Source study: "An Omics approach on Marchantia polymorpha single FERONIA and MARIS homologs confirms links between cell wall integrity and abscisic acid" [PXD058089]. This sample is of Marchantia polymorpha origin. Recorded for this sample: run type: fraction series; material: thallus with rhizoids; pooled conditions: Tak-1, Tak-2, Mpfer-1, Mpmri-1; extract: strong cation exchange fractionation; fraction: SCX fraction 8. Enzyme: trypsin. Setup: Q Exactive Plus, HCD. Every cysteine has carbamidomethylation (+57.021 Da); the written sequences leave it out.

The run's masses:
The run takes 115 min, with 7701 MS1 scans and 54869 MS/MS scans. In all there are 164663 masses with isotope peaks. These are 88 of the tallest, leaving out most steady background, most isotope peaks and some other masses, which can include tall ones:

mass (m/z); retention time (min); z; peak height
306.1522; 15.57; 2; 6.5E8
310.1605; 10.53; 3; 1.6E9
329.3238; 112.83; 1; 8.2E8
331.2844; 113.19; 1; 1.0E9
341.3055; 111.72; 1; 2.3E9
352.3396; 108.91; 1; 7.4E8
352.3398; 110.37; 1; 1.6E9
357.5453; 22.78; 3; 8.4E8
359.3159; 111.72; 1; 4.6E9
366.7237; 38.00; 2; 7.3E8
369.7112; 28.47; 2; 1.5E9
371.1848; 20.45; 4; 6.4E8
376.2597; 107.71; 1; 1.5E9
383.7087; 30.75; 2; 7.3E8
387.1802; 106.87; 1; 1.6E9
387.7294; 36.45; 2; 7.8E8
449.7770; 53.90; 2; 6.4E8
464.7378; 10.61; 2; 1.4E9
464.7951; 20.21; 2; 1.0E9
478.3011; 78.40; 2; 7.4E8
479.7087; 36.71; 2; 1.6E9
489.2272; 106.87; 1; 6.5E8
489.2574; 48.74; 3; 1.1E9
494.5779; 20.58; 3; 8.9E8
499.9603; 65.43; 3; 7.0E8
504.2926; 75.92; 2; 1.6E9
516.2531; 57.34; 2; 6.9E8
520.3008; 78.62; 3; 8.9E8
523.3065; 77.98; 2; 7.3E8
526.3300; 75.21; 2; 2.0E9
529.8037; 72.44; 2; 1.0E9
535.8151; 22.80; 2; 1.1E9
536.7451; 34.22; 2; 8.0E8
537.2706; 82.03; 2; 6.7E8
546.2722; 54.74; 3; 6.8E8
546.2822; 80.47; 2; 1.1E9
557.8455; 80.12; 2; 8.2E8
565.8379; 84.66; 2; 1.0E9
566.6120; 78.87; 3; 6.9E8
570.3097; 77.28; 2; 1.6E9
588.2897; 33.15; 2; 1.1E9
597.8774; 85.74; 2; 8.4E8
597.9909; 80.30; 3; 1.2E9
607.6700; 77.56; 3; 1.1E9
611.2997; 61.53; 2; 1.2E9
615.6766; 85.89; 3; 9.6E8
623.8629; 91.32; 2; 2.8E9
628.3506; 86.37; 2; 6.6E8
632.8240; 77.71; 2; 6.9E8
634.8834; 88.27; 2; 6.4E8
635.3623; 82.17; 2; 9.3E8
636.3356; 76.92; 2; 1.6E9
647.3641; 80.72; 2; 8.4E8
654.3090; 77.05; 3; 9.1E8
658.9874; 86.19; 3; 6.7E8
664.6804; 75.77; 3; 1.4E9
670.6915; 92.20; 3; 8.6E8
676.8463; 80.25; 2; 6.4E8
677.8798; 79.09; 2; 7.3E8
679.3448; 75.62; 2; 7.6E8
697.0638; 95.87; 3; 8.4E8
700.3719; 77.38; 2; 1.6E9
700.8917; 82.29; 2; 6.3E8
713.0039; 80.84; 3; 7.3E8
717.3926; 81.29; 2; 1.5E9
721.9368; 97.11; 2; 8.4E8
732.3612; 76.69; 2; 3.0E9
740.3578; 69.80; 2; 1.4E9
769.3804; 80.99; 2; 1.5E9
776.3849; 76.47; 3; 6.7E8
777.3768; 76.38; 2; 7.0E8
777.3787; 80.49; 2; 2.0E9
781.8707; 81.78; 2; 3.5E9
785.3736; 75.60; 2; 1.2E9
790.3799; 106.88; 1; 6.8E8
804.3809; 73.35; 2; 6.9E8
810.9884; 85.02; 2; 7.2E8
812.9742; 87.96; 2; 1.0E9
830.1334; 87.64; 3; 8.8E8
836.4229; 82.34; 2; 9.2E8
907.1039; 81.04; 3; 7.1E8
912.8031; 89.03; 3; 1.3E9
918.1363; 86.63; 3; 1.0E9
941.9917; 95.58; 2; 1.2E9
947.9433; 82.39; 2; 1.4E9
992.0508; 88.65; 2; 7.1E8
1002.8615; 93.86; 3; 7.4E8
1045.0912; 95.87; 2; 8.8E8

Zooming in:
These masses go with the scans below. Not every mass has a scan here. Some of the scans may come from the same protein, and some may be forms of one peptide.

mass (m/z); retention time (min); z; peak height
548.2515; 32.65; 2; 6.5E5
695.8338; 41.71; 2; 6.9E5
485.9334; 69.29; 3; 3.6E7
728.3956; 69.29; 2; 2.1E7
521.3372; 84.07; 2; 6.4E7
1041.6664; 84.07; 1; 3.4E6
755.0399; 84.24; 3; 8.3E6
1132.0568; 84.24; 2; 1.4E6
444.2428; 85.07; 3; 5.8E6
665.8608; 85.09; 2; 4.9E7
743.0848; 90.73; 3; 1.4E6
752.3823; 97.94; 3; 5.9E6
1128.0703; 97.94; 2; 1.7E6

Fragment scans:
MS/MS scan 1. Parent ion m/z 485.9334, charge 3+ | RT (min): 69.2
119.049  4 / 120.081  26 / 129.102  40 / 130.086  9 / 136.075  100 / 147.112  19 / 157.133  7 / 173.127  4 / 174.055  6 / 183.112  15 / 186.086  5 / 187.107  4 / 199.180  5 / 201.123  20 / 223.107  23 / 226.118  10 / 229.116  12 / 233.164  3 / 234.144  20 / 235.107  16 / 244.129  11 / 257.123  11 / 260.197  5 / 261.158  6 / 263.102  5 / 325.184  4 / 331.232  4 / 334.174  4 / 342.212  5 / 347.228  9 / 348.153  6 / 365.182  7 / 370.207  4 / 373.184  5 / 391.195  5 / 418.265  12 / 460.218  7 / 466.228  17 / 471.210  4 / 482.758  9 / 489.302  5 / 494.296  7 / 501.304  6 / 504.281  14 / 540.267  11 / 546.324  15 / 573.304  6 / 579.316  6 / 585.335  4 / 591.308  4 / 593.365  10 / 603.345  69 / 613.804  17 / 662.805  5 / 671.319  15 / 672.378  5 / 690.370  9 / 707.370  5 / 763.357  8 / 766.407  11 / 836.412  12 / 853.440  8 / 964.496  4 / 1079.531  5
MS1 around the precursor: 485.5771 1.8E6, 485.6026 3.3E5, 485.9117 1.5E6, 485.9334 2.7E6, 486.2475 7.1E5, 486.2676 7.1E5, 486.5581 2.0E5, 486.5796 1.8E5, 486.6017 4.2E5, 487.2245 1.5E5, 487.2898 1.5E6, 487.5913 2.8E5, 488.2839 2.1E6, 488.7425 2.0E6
Ions assigned: 147.112: y1 +K, 234.144: y2 +S, 347.228: y3 +L, 418.265: y4 +A, 489.302: y5 +A, 546.324: y6 +G, 766.407: y8 +YG, 244.129: b2 +DK, 391.195: b3 +F, 504.281: b4 +L, 603.345: b5 +V, 853.440: b7 +SY, 129.102: y1-18, 130.086: y1-17, 201.123: y4-17^2+, 226.118: b2-18, 373.184: b3-18, 585.335: b5-18, 836.412: b7-17, 186.086: int. GGA, 187.107: int. VS, 233.164: int. FL-28, 257.123: int. GGAA, 261.158: int. FL, 120.081: immonium F, 136.075: immonium Y
Best hit: DKFLVSYGGAALSK
Certainty: 0.99

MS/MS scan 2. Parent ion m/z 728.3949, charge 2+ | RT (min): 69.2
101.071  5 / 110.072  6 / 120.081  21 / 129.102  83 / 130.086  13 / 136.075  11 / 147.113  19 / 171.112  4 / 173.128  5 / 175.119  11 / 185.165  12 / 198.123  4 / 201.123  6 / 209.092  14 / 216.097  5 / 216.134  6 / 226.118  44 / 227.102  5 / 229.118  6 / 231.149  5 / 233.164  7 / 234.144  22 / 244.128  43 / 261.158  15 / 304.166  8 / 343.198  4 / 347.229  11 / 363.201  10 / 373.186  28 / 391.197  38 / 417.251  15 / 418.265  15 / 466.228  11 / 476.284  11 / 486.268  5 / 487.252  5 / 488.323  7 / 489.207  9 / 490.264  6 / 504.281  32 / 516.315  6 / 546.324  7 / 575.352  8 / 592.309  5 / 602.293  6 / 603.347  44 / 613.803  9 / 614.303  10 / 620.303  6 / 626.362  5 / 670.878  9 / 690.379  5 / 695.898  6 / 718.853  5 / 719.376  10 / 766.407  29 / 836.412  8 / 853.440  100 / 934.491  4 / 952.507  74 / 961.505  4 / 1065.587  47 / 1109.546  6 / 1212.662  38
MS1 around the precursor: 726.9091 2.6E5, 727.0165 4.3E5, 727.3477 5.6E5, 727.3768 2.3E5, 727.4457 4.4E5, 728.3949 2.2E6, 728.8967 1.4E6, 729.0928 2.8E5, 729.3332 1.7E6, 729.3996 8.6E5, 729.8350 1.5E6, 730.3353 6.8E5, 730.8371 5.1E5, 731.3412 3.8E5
Same neutral mass as scan 1, at another charge and at about the same time. Shared peaks include scan 1's b5, b7, y1, y2, y3, y4, y6 and y8.
Ions assigned: 147.113: y1 +K, 234.144: y2 +S, 347.229: y3 +L, 418.265: y4 +A, 546.324: y6 +GA, 766.407: y8 +YG, 952.507: y10 +VS, 1065.587: y11 +L, 1212.662: y12 +F, 670.878: y13^2+ +K, 244.128: b2 +DK, 391.197: b3 +F, 504.281: b4 +L, 603.347: b5 +V, 690.379: b6 +S, 853.440: b7 +Y, 129.102: y1-18, 130.086: y1-17, 934.491: y10-18, 226.118: b2-18, 227.102: b2-17, 373.186: b3-18, 486.268: b4-18, 487.252: b4-17, 836.412: b7-17, 216.134: a2, 363.201: a3, 476.284: a4, 575.352: a5, 173.128: int. LS-28, 201.123: int. LS, 233.164: int. FL-28, 261.158: int. FL, 343.198: int. AALS, 488.323: int. KFLV, 120.081: immonium F, 136.075: immonium Y
Best hit: DKFLVSYGGAALSK
Certainty: 0.99

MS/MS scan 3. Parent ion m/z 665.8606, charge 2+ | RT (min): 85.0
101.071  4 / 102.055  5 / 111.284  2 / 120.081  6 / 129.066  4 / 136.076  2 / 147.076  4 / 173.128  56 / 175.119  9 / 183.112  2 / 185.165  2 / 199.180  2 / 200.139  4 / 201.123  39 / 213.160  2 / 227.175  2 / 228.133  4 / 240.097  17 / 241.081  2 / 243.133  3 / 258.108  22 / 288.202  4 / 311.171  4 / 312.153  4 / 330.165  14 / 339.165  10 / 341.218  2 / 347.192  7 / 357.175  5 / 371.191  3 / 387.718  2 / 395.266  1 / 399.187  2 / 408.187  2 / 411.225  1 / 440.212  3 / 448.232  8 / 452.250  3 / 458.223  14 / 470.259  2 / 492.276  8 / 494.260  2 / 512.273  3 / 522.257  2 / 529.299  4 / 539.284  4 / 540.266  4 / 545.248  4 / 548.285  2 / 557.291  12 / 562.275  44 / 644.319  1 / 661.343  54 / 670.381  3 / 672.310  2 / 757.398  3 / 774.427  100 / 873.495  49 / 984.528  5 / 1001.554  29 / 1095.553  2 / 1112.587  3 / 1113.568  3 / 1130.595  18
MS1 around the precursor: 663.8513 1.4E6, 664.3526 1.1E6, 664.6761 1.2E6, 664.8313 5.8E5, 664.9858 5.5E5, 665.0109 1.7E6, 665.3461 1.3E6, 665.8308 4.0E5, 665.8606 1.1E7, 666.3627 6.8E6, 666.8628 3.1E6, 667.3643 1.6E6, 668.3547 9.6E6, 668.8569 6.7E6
Ions assigned: 175.119: y1 +R, 288.202: y2 +L, 448.232: y3 +C, 562.275: y4 +N, 661.343: y5 +V, 774.427: y6 +L, 387.718: y6^2+, 873.495: y7 +V, 1001.554: y8 +Q, 1130.595: y9 +E, 201.123: b2 +SL, 330.165: b3 +E, 458.223: b4 +Q, 557.291: b5 +V, 670.381: b6 +L, 545.248: y4-17, 644.319: y5-17, 757.398: y6-17, 984.528: y8-17, 1112.587: y9-18, 1113.568: y9-17, 183.112: b2-18, 312.153: b3-18, 440.212: b4-18, 539.284: b5-18, 540.266: b5-17, 173.128: a2, 529.299: a5, 185.165: int. VL-28, 200.139: int. QV-28, 213.160: int. VL, 228.133: int. QV, 240.097: int. EQ-18, 243.133: int. LE, 258.108: int. EQ, 339.165: int. EQV-18, 341.218: int. QVL, 357.175: int. EQV, 371.191: int. LEQ, 470.259: int. LEQV, 101.071: immonium Q, 102.055: immonium E
Best hit: SLEQVLVNCLR
Certainty: 0.99

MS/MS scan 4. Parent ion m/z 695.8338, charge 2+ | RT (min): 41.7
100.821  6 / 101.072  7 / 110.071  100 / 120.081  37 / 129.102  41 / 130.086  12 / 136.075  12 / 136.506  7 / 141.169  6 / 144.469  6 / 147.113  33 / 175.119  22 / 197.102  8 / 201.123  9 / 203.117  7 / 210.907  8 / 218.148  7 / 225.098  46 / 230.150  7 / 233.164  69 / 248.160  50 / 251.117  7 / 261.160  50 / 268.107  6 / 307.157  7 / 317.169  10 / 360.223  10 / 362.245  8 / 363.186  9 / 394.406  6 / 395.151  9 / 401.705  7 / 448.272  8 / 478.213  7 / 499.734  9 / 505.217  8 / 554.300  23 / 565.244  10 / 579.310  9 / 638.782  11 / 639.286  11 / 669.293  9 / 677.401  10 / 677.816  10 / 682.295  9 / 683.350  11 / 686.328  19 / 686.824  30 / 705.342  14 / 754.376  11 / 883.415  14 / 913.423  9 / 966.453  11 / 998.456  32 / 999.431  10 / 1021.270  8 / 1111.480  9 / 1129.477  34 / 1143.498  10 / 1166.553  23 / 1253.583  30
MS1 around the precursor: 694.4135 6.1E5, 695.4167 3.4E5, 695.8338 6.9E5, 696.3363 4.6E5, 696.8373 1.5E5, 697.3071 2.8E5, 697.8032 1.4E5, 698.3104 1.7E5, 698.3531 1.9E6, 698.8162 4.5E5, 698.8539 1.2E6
Ions assigned: 147.113: y1 +K, 248.160: y2 +T, 363.186: y3 +D, 478.213: y4 +D, 705.342: y6 +VQ, 966.453: y8 +NF, 1166.553: y10 +SL, 1253.583: y11 +S, 225.098: b2 +HS, 686.328: b6, 1143.498: b10, 129.102: y1-18, 130.086: y1-17, 230.150: y2-18, 669.293: b6-17, 197.102: a2, 686.824: precursor-18^2+, 201.123: int. SL, 101.072: immonium Q, 110.071: immonium H, 120.081: immonium F
Best hit: HSSLNFVQDDTK
Certainty: 0.99
Another precursor seems to contribute: IFMDEAEGHAAAK/2 at m/z 695.33, with 218.148: y2, 261.160: b2, 360.223: y4, 554.300: y6, 683.350: y7, 998.456: y10

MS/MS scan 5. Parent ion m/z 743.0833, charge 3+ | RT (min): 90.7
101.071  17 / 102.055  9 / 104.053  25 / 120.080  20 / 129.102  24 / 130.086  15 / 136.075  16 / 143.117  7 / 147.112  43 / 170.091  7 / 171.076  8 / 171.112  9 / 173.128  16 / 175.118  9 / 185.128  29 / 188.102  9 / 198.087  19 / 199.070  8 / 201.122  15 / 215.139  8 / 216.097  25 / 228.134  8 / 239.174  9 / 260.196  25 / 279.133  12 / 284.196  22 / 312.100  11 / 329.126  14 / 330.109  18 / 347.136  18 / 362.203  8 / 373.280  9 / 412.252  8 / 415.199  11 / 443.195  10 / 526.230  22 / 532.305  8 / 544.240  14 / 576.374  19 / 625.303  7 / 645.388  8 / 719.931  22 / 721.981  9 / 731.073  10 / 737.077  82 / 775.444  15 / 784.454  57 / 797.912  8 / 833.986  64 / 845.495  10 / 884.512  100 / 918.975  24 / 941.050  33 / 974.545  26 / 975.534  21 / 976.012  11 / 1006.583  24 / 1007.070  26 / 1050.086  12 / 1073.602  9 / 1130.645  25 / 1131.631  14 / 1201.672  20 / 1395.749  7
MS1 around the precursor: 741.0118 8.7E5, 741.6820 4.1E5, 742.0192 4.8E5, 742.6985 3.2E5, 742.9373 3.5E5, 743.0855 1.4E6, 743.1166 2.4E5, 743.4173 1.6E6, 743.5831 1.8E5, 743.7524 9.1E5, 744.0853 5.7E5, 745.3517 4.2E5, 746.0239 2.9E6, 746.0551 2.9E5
Ions assigned: 147.112: y1 +K, 260.196: y2 +I, 373.280: y3 +I, 576.374: y10^2+, 719.931: y13^2+ +TAD, 784.454: y14^2+ +E, 833.986: y15^2+ +V, 884.512: y16^2+ +T, 941.050: y17^2+ +L, 1006.583: y18^2+ +M, 1050.086: y19^2+ +S, 216.097: b2 +QS, 347.136: b3 +M, 129.102: y1-18, 130.086: y1-17, 775.444: y14-18^2+, 198.087: b2-18, 199.070: b2-17, 329.126: b3-18, 330.109: b3-17, 443.195: b4-17, 544.240: b5-17, 797.912: b15-18^2+, 918.975: b17-18^2+, 976.012: b18-17^2+, 101.071: a1, 188.102: a2, 737.077: precursor-18^3+, 143.117: int. GL-28, 171.112: int. GL, 173.128: int. TV-28, 201.122: int. TV, 215.139: int. LT, 284.196: int. GLL, 102.055: immonium E, 104.053: immonium M
Best hit: QSMLTVETADRPGLLLEIIK
Certainty: 0.99

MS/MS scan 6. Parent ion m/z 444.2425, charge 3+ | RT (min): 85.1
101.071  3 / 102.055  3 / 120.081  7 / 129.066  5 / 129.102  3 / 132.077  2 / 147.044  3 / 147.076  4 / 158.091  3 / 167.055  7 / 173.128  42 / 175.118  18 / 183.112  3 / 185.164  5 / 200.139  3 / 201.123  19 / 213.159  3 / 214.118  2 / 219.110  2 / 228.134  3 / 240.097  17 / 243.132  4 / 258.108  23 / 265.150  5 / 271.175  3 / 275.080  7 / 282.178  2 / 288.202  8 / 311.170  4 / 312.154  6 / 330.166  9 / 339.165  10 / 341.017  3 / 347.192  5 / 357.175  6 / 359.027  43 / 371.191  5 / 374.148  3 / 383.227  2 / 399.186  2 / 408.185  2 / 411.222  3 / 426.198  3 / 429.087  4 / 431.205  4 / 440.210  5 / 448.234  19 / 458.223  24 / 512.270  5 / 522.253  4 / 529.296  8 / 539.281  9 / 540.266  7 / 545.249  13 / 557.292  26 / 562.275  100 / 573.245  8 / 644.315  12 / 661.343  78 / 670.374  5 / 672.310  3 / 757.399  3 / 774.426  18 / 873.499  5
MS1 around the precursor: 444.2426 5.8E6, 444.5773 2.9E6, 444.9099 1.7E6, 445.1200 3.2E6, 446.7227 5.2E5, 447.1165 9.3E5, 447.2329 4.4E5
Same neutral mass as scan 3, in a different charge state and at about the same time. The peaks in common include that scan's b6, y1, y2, y3, y4, y5, y6 and y7.
Ions assigned: 175.118: y1 +R, 288.202: y2 +L, 448.234: y3 +C, 562.275: y4 +N, 661.343: y5 +V, 774.426: y6 +L, 873.499: y7 +V, 201.123: b2 +SL, 330.166: b3 +E, 458.223: b4 +Q, 557.292: b5 +V, 670.374: b6 +L, 158.091: y1-17, 271.175: y2-17, 431.205: y3-17, 545.249: y4-17, 644.315: y5-17, 757.399: y6-17, 183.112: b2-18, 312.154: b3-18, 440.210: b4-18, 539.281: b5-18, 540.266: b5-17, 173.128: a2, 529.296: a5, 185.164: int. VL-28, 200.139: int. QV-28, 213.159: int. VL, 214.118: int. VN, 228.134: int. QV, 240.097: int. EQ-18, 243.132: int. LE, 258.108: int. EQ, 275.080: int. NC, 339.165: int. EQV-18, 357.175: int. EQV, 371.191: int. LEQ, 374.148: int. VNC, 101.071: immonium Q, 102.055: immonium E
Best hit: SLEQVLVNCLR
Certainty: 0.99

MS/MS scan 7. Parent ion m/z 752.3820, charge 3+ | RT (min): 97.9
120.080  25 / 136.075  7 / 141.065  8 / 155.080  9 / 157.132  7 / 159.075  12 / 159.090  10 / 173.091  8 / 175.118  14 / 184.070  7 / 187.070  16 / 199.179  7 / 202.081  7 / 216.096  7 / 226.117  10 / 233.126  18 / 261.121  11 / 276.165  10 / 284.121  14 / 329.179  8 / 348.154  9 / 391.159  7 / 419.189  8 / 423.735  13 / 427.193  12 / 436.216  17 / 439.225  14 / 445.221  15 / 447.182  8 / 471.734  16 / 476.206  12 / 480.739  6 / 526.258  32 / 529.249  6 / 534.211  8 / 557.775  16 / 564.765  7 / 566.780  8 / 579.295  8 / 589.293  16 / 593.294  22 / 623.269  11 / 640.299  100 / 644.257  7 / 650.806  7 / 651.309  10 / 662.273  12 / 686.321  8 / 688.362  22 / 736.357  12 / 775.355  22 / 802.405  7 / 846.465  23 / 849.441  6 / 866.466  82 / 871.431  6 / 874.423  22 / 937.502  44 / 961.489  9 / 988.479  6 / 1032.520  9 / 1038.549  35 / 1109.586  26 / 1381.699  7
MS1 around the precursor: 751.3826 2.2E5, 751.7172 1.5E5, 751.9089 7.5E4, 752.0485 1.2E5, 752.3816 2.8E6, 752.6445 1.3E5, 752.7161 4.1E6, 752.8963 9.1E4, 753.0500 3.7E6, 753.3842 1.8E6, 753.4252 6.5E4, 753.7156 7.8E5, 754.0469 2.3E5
Ions assigned: 175.118: y1 +R, 276.165: y2 +T, 439.225: y3 +Y, 526.258: y4 +S, 640.299: y5 +N, 866.466: y7 +IL, 937.502: y8 +A, 1038.549: y9 +T, 1109.586: y10 +A, 1381.699: y13 +NSA, 187.070: b2 +AD, 284.121: b3 +P, 447.182: b4 +Y, 534.211: b5 +S, 662.273: b6 +Q, 775.355: b7 +L, 874.423: b8 +V, 623.269: y5-17, 736.357: y6-17, 849.441: y7-17, 644.257: b6-18, 159.075: a2, 419.189: a4, 155.080: int. AT-18, 173.091: int. AT, 184.070: int. NS-18, 202.081: int. NS, 216.096: int. SQ, 233.126: int. PY-28, 261.121: int. PY, 329.179: int. SQL, 348.154: int. PYS, 476.206: int. PYSQ, 589.293: int. PYSQL, 688.362: int. PYSQLV, 136.075: immonium Y
Best hit: ADPYSQLVNSAATAILNSYTR
Certainty: 0.99

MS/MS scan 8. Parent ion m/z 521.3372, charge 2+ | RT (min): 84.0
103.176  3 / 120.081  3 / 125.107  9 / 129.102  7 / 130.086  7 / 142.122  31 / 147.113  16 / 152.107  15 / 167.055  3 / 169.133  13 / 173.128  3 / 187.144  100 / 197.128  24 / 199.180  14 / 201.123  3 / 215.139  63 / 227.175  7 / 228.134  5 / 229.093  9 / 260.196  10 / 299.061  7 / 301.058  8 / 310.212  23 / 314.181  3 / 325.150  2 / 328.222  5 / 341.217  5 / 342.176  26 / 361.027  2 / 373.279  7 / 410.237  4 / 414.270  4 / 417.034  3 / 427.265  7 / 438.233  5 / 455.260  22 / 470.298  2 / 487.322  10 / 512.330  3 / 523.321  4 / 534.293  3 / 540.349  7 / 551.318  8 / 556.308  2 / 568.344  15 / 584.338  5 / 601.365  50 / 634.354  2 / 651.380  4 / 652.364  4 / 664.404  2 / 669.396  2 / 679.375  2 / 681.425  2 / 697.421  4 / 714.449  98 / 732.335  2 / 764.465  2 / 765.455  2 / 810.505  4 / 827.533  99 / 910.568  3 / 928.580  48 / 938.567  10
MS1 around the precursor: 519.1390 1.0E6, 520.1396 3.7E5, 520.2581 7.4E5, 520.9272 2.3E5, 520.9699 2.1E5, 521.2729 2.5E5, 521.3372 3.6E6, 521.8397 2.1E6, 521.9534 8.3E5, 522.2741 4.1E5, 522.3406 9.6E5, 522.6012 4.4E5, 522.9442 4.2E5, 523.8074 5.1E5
Ions assigned: 147.113: y1 +K, 260.196: y2 +L, 373.279: y3 +L, 487.322: y4 +N, 601.365: y5 +N, 714.449: y6 +L, 827.533: y7 +I, 414.270: y7^2+, 928.580: y8 +T, 215.139: b2 +LT, 328.222: b3 +I, 669.396: b6 +LNN, 129.102: y1-18, 130.086: y1-17, 470.298: y4-17, 584.338: y5-17, 697.421: y6-17, 810.505: y7-17, 910.568: y8-18, 197.128: b2-18, 310.212: b3-18, 651.380: b6-18, 652.364: b6-17, 764.465: b7-18, 765.455: b7-17, 187.144: a2, 512.330: precursor-18^2+, 199.180: int. IL-28, 227.175: int. IL, 228.134: int. LN, 229.093: int. NN, 341.217: int. ILN, 342.176: int. LNN, 455.260: int. ILNN
Best hit: LTILNNLLK
Certainty: 0.99

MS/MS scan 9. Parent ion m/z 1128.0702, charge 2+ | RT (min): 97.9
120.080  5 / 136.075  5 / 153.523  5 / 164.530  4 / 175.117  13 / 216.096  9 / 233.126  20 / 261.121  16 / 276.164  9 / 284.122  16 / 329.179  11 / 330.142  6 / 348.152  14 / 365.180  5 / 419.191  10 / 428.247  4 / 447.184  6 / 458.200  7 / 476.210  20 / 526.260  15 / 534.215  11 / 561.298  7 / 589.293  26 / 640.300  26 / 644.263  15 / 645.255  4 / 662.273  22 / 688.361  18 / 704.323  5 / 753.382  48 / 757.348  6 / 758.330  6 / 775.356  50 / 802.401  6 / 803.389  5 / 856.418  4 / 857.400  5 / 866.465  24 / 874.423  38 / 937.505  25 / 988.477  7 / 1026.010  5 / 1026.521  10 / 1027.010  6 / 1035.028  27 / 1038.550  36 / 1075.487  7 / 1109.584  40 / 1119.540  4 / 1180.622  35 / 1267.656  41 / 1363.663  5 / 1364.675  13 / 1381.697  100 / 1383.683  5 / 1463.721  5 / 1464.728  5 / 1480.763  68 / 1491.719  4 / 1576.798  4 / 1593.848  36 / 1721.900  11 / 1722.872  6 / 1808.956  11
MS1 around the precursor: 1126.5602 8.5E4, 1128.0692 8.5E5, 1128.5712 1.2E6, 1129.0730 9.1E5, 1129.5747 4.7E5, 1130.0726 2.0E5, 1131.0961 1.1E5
Same neutral mass as scan 7, at another charge and at about the same time. The peaks in common include that scan's y2, y4, y5, y7, y8, y9, y10 and y13.
Ions assigned: 175.117: y1 +R, 276.164: y2 +T, 526.260: y4 +SY, 640.300: y5 +N, 753.382: y6 +L, 866.465: y7 +I, 937.505: y8 +A, 1038.550: y9 +T, 1109.584: y10 +A, 1180.622: y11 +A, 1267.656: y12 +S, 1381.697: y13 +N, 1480.763: y14 +V, 1593.848: y15 +L, 1721.900: y16 +Q, 1035.028: y19^2+ +PYS, 284.122: b3 +ADP, 447.184: b4 +Y, 534.215: b5 +S, 662.273: b6 +Q, 775.356: b7 +L, 874.423: b8 +V, 1075.487: b10 +NS, 1364.675: y13-17, 1026.521: y19-17^2+, 644.263: b6-18, 757.348: b7-18, 758.330: b7-17, 856.418: b8-18, 857.400: b8-17, 419.191: a4, 1119.540: precursor-17^2+, 216.096: int. SQ, 233.126: int. PY-28, 261.121: int. PY, 329.179: int. SQL, 330.142: int. PYS-18, 348.152: int. PYS, 428.247: int. SQLV, 476.210: int. PYSQ, 589.293: int. PYSQL, 688.361: int. PYSQLV, 136.075: immonium Y
Best hit: ADPYSQLVNSAATAILNSYTR
Certainty: 0.99

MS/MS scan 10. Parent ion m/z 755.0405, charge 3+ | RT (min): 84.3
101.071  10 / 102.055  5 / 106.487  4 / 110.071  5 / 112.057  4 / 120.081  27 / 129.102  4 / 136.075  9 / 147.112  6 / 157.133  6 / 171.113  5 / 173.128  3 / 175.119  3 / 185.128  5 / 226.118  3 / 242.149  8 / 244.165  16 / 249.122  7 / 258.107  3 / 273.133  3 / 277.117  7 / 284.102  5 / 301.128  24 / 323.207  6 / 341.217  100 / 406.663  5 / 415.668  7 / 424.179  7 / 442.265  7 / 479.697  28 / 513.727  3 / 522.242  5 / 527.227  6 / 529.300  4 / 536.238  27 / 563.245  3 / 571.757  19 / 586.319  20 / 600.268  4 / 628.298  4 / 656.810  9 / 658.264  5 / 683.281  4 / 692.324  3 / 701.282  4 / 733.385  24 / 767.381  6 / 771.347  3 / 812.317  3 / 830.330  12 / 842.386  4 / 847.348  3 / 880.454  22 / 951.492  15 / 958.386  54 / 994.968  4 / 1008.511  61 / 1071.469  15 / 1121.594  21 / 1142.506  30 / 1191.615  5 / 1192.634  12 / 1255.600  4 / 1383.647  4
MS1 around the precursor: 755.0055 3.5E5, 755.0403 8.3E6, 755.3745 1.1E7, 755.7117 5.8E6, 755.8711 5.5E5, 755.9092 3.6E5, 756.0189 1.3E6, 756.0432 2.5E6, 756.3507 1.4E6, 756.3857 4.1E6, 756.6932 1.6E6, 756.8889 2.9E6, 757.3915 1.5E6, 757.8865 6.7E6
Ions assigned: 147.112: y1 +K, 244.165: y2 +P, 341.217: y3 +P, 171.113: y3^2+, 442.265: y4 +T, 529.300: y5 +S, 586.319: y6 +G, 733.385: y7 +F, 880.454: y8 +F, 951.492: y9 +A, 1008.511: y10 +G, 1121.594: y11 +L, 1192.634: y12 +A, 301.128: b2 +YH, 527.227: b4 +PE, 701.282: b6 +SS, 830.330: b7 +E, 415.668: b7^2+, 958.386: b8 +Q, 479.697: b8^2+, 1071.469: b9 +L, 536.238: b9^2+, 1142.506: b10 +A, 571.757: b10^2+, 1255.600: b11 +L, 628.298: b11^2+, 656.810: b12^2+ +G, 1383.647: b13 +A, 692.324: b13^2+, 129.102: y1-18, 323.207: y3-18, 683.281: b6-18, 812.317: b7-18, 406.663: b7-18^2+, 563.245: b10-17^2+, 273.133: a2, 157.133: int. LA-28, 185.128: int. LA, 242.149: int. QL, 258.107: int. EQ, 658.264: int. PESSEQ, 101.071: immonium Q, 102.055: immonium E, 110.071: immonium H, 120.081: immonium F, 136.075: immonium Y
Best hit: YHPESSEQLALGAFFGSTPPK
Certainty: 0.99

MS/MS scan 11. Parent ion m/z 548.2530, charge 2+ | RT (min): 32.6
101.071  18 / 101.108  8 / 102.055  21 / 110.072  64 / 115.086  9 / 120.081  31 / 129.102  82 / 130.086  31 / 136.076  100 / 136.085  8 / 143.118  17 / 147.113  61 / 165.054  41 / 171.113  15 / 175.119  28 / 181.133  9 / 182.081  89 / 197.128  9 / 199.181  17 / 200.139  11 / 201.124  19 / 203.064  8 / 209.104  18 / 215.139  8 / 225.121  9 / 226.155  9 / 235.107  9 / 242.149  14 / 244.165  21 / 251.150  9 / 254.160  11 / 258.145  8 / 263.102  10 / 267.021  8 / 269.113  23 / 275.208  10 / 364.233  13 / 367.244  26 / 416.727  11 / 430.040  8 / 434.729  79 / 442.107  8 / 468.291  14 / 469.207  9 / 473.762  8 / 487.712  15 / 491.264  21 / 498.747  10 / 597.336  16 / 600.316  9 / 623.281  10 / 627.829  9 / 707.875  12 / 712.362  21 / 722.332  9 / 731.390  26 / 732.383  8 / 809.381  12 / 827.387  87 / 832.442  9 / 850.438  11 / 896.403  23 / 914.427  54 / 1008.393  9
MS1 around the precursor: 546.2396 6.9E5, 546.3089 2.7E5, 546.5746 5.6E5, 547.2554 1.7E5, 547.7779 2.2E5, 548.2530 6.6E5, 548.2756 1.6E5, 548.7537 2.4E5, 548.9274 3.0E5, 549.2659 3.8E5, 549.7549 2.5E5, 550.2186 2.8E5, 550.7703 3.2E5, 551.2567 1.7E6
Ions assigned: 182.081: y1 +Y, 269.113: y2 +S, 254.160: b2 +RP, 367.244: b3 +I, 468.291: b4 +T, 597.336: b5 +E, 712.362: b6 +D, 827.387: b7 +D, 914.427: b8 +S, 809.381: b7-18, 896.403: b8-18, 102.055: immonium E, 136.076: immonium Y
Best hit: RPITEDDSY
Certainty: 0.99

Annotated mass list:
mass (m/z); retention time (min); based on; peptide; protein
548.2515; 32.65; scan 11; RPITEDDSY; ACT domain-containing protein (A0AAF6BUS6)
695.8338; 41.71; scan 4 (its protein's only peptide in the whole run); HSSLNFVQDDTK; Alpha-mannosidase (A0A176WC57) (rests on one peptide)
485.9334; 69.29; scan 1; DKFLVSYGGAALSK; ACT domain-containing protein (A0AAF6BUS6)
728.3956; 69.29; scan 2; DKFLVSYGGAALSK; ACT domain-containing protein (A0AAF6BUS6)
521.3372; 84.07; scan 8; LTILNNLLK; ACT domain-containing protein (A0AAF6BUS6)
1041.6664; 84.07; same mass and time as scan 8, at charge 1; LTILNNLLK; ACT domain-containing protein (A0AAF6BUS6)
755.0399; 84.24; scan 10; YHPESSEQLALGAFFGSTPPK; ACT domain-containing protein (A0AAF6BUS6)
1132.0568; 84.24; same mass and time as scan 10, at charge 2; YHPESSEQLALGAFFGSTPPK; ACT domain-containing protein (A0AAF6BUS6)
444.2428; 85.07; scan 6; SLEQVLVNCLR; ACT domain-containing protein (A0AAF6BUS6)
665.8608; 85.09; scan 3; SLEQVLVNCLR; ACT domain-containing protein (A0AAF6BUS6)
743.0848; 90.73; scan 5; QSMLTVETADRPGLLLEIIK; ACT domain-containing protein (A0AAF6BUS6)
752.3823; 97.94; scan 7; ADPYSQLVNSAATAILNSYTR; Uncharacterized protein (A0A176WHB5)
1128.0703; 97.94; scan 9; ADPYSQLVNSAATAILNSYTR; Uncharacterized protein (A0A176WHB5)

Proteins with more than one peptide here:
- Scans 1, 2, 3, 5, 6, 8, 10 and 11: 6 peptides of ACT domain-containing protein (Mp_7g00560, A0AAF6BUS6). These scans cover residues 179-208, 228-247, 270-294 and 299-307 of its 307 residues.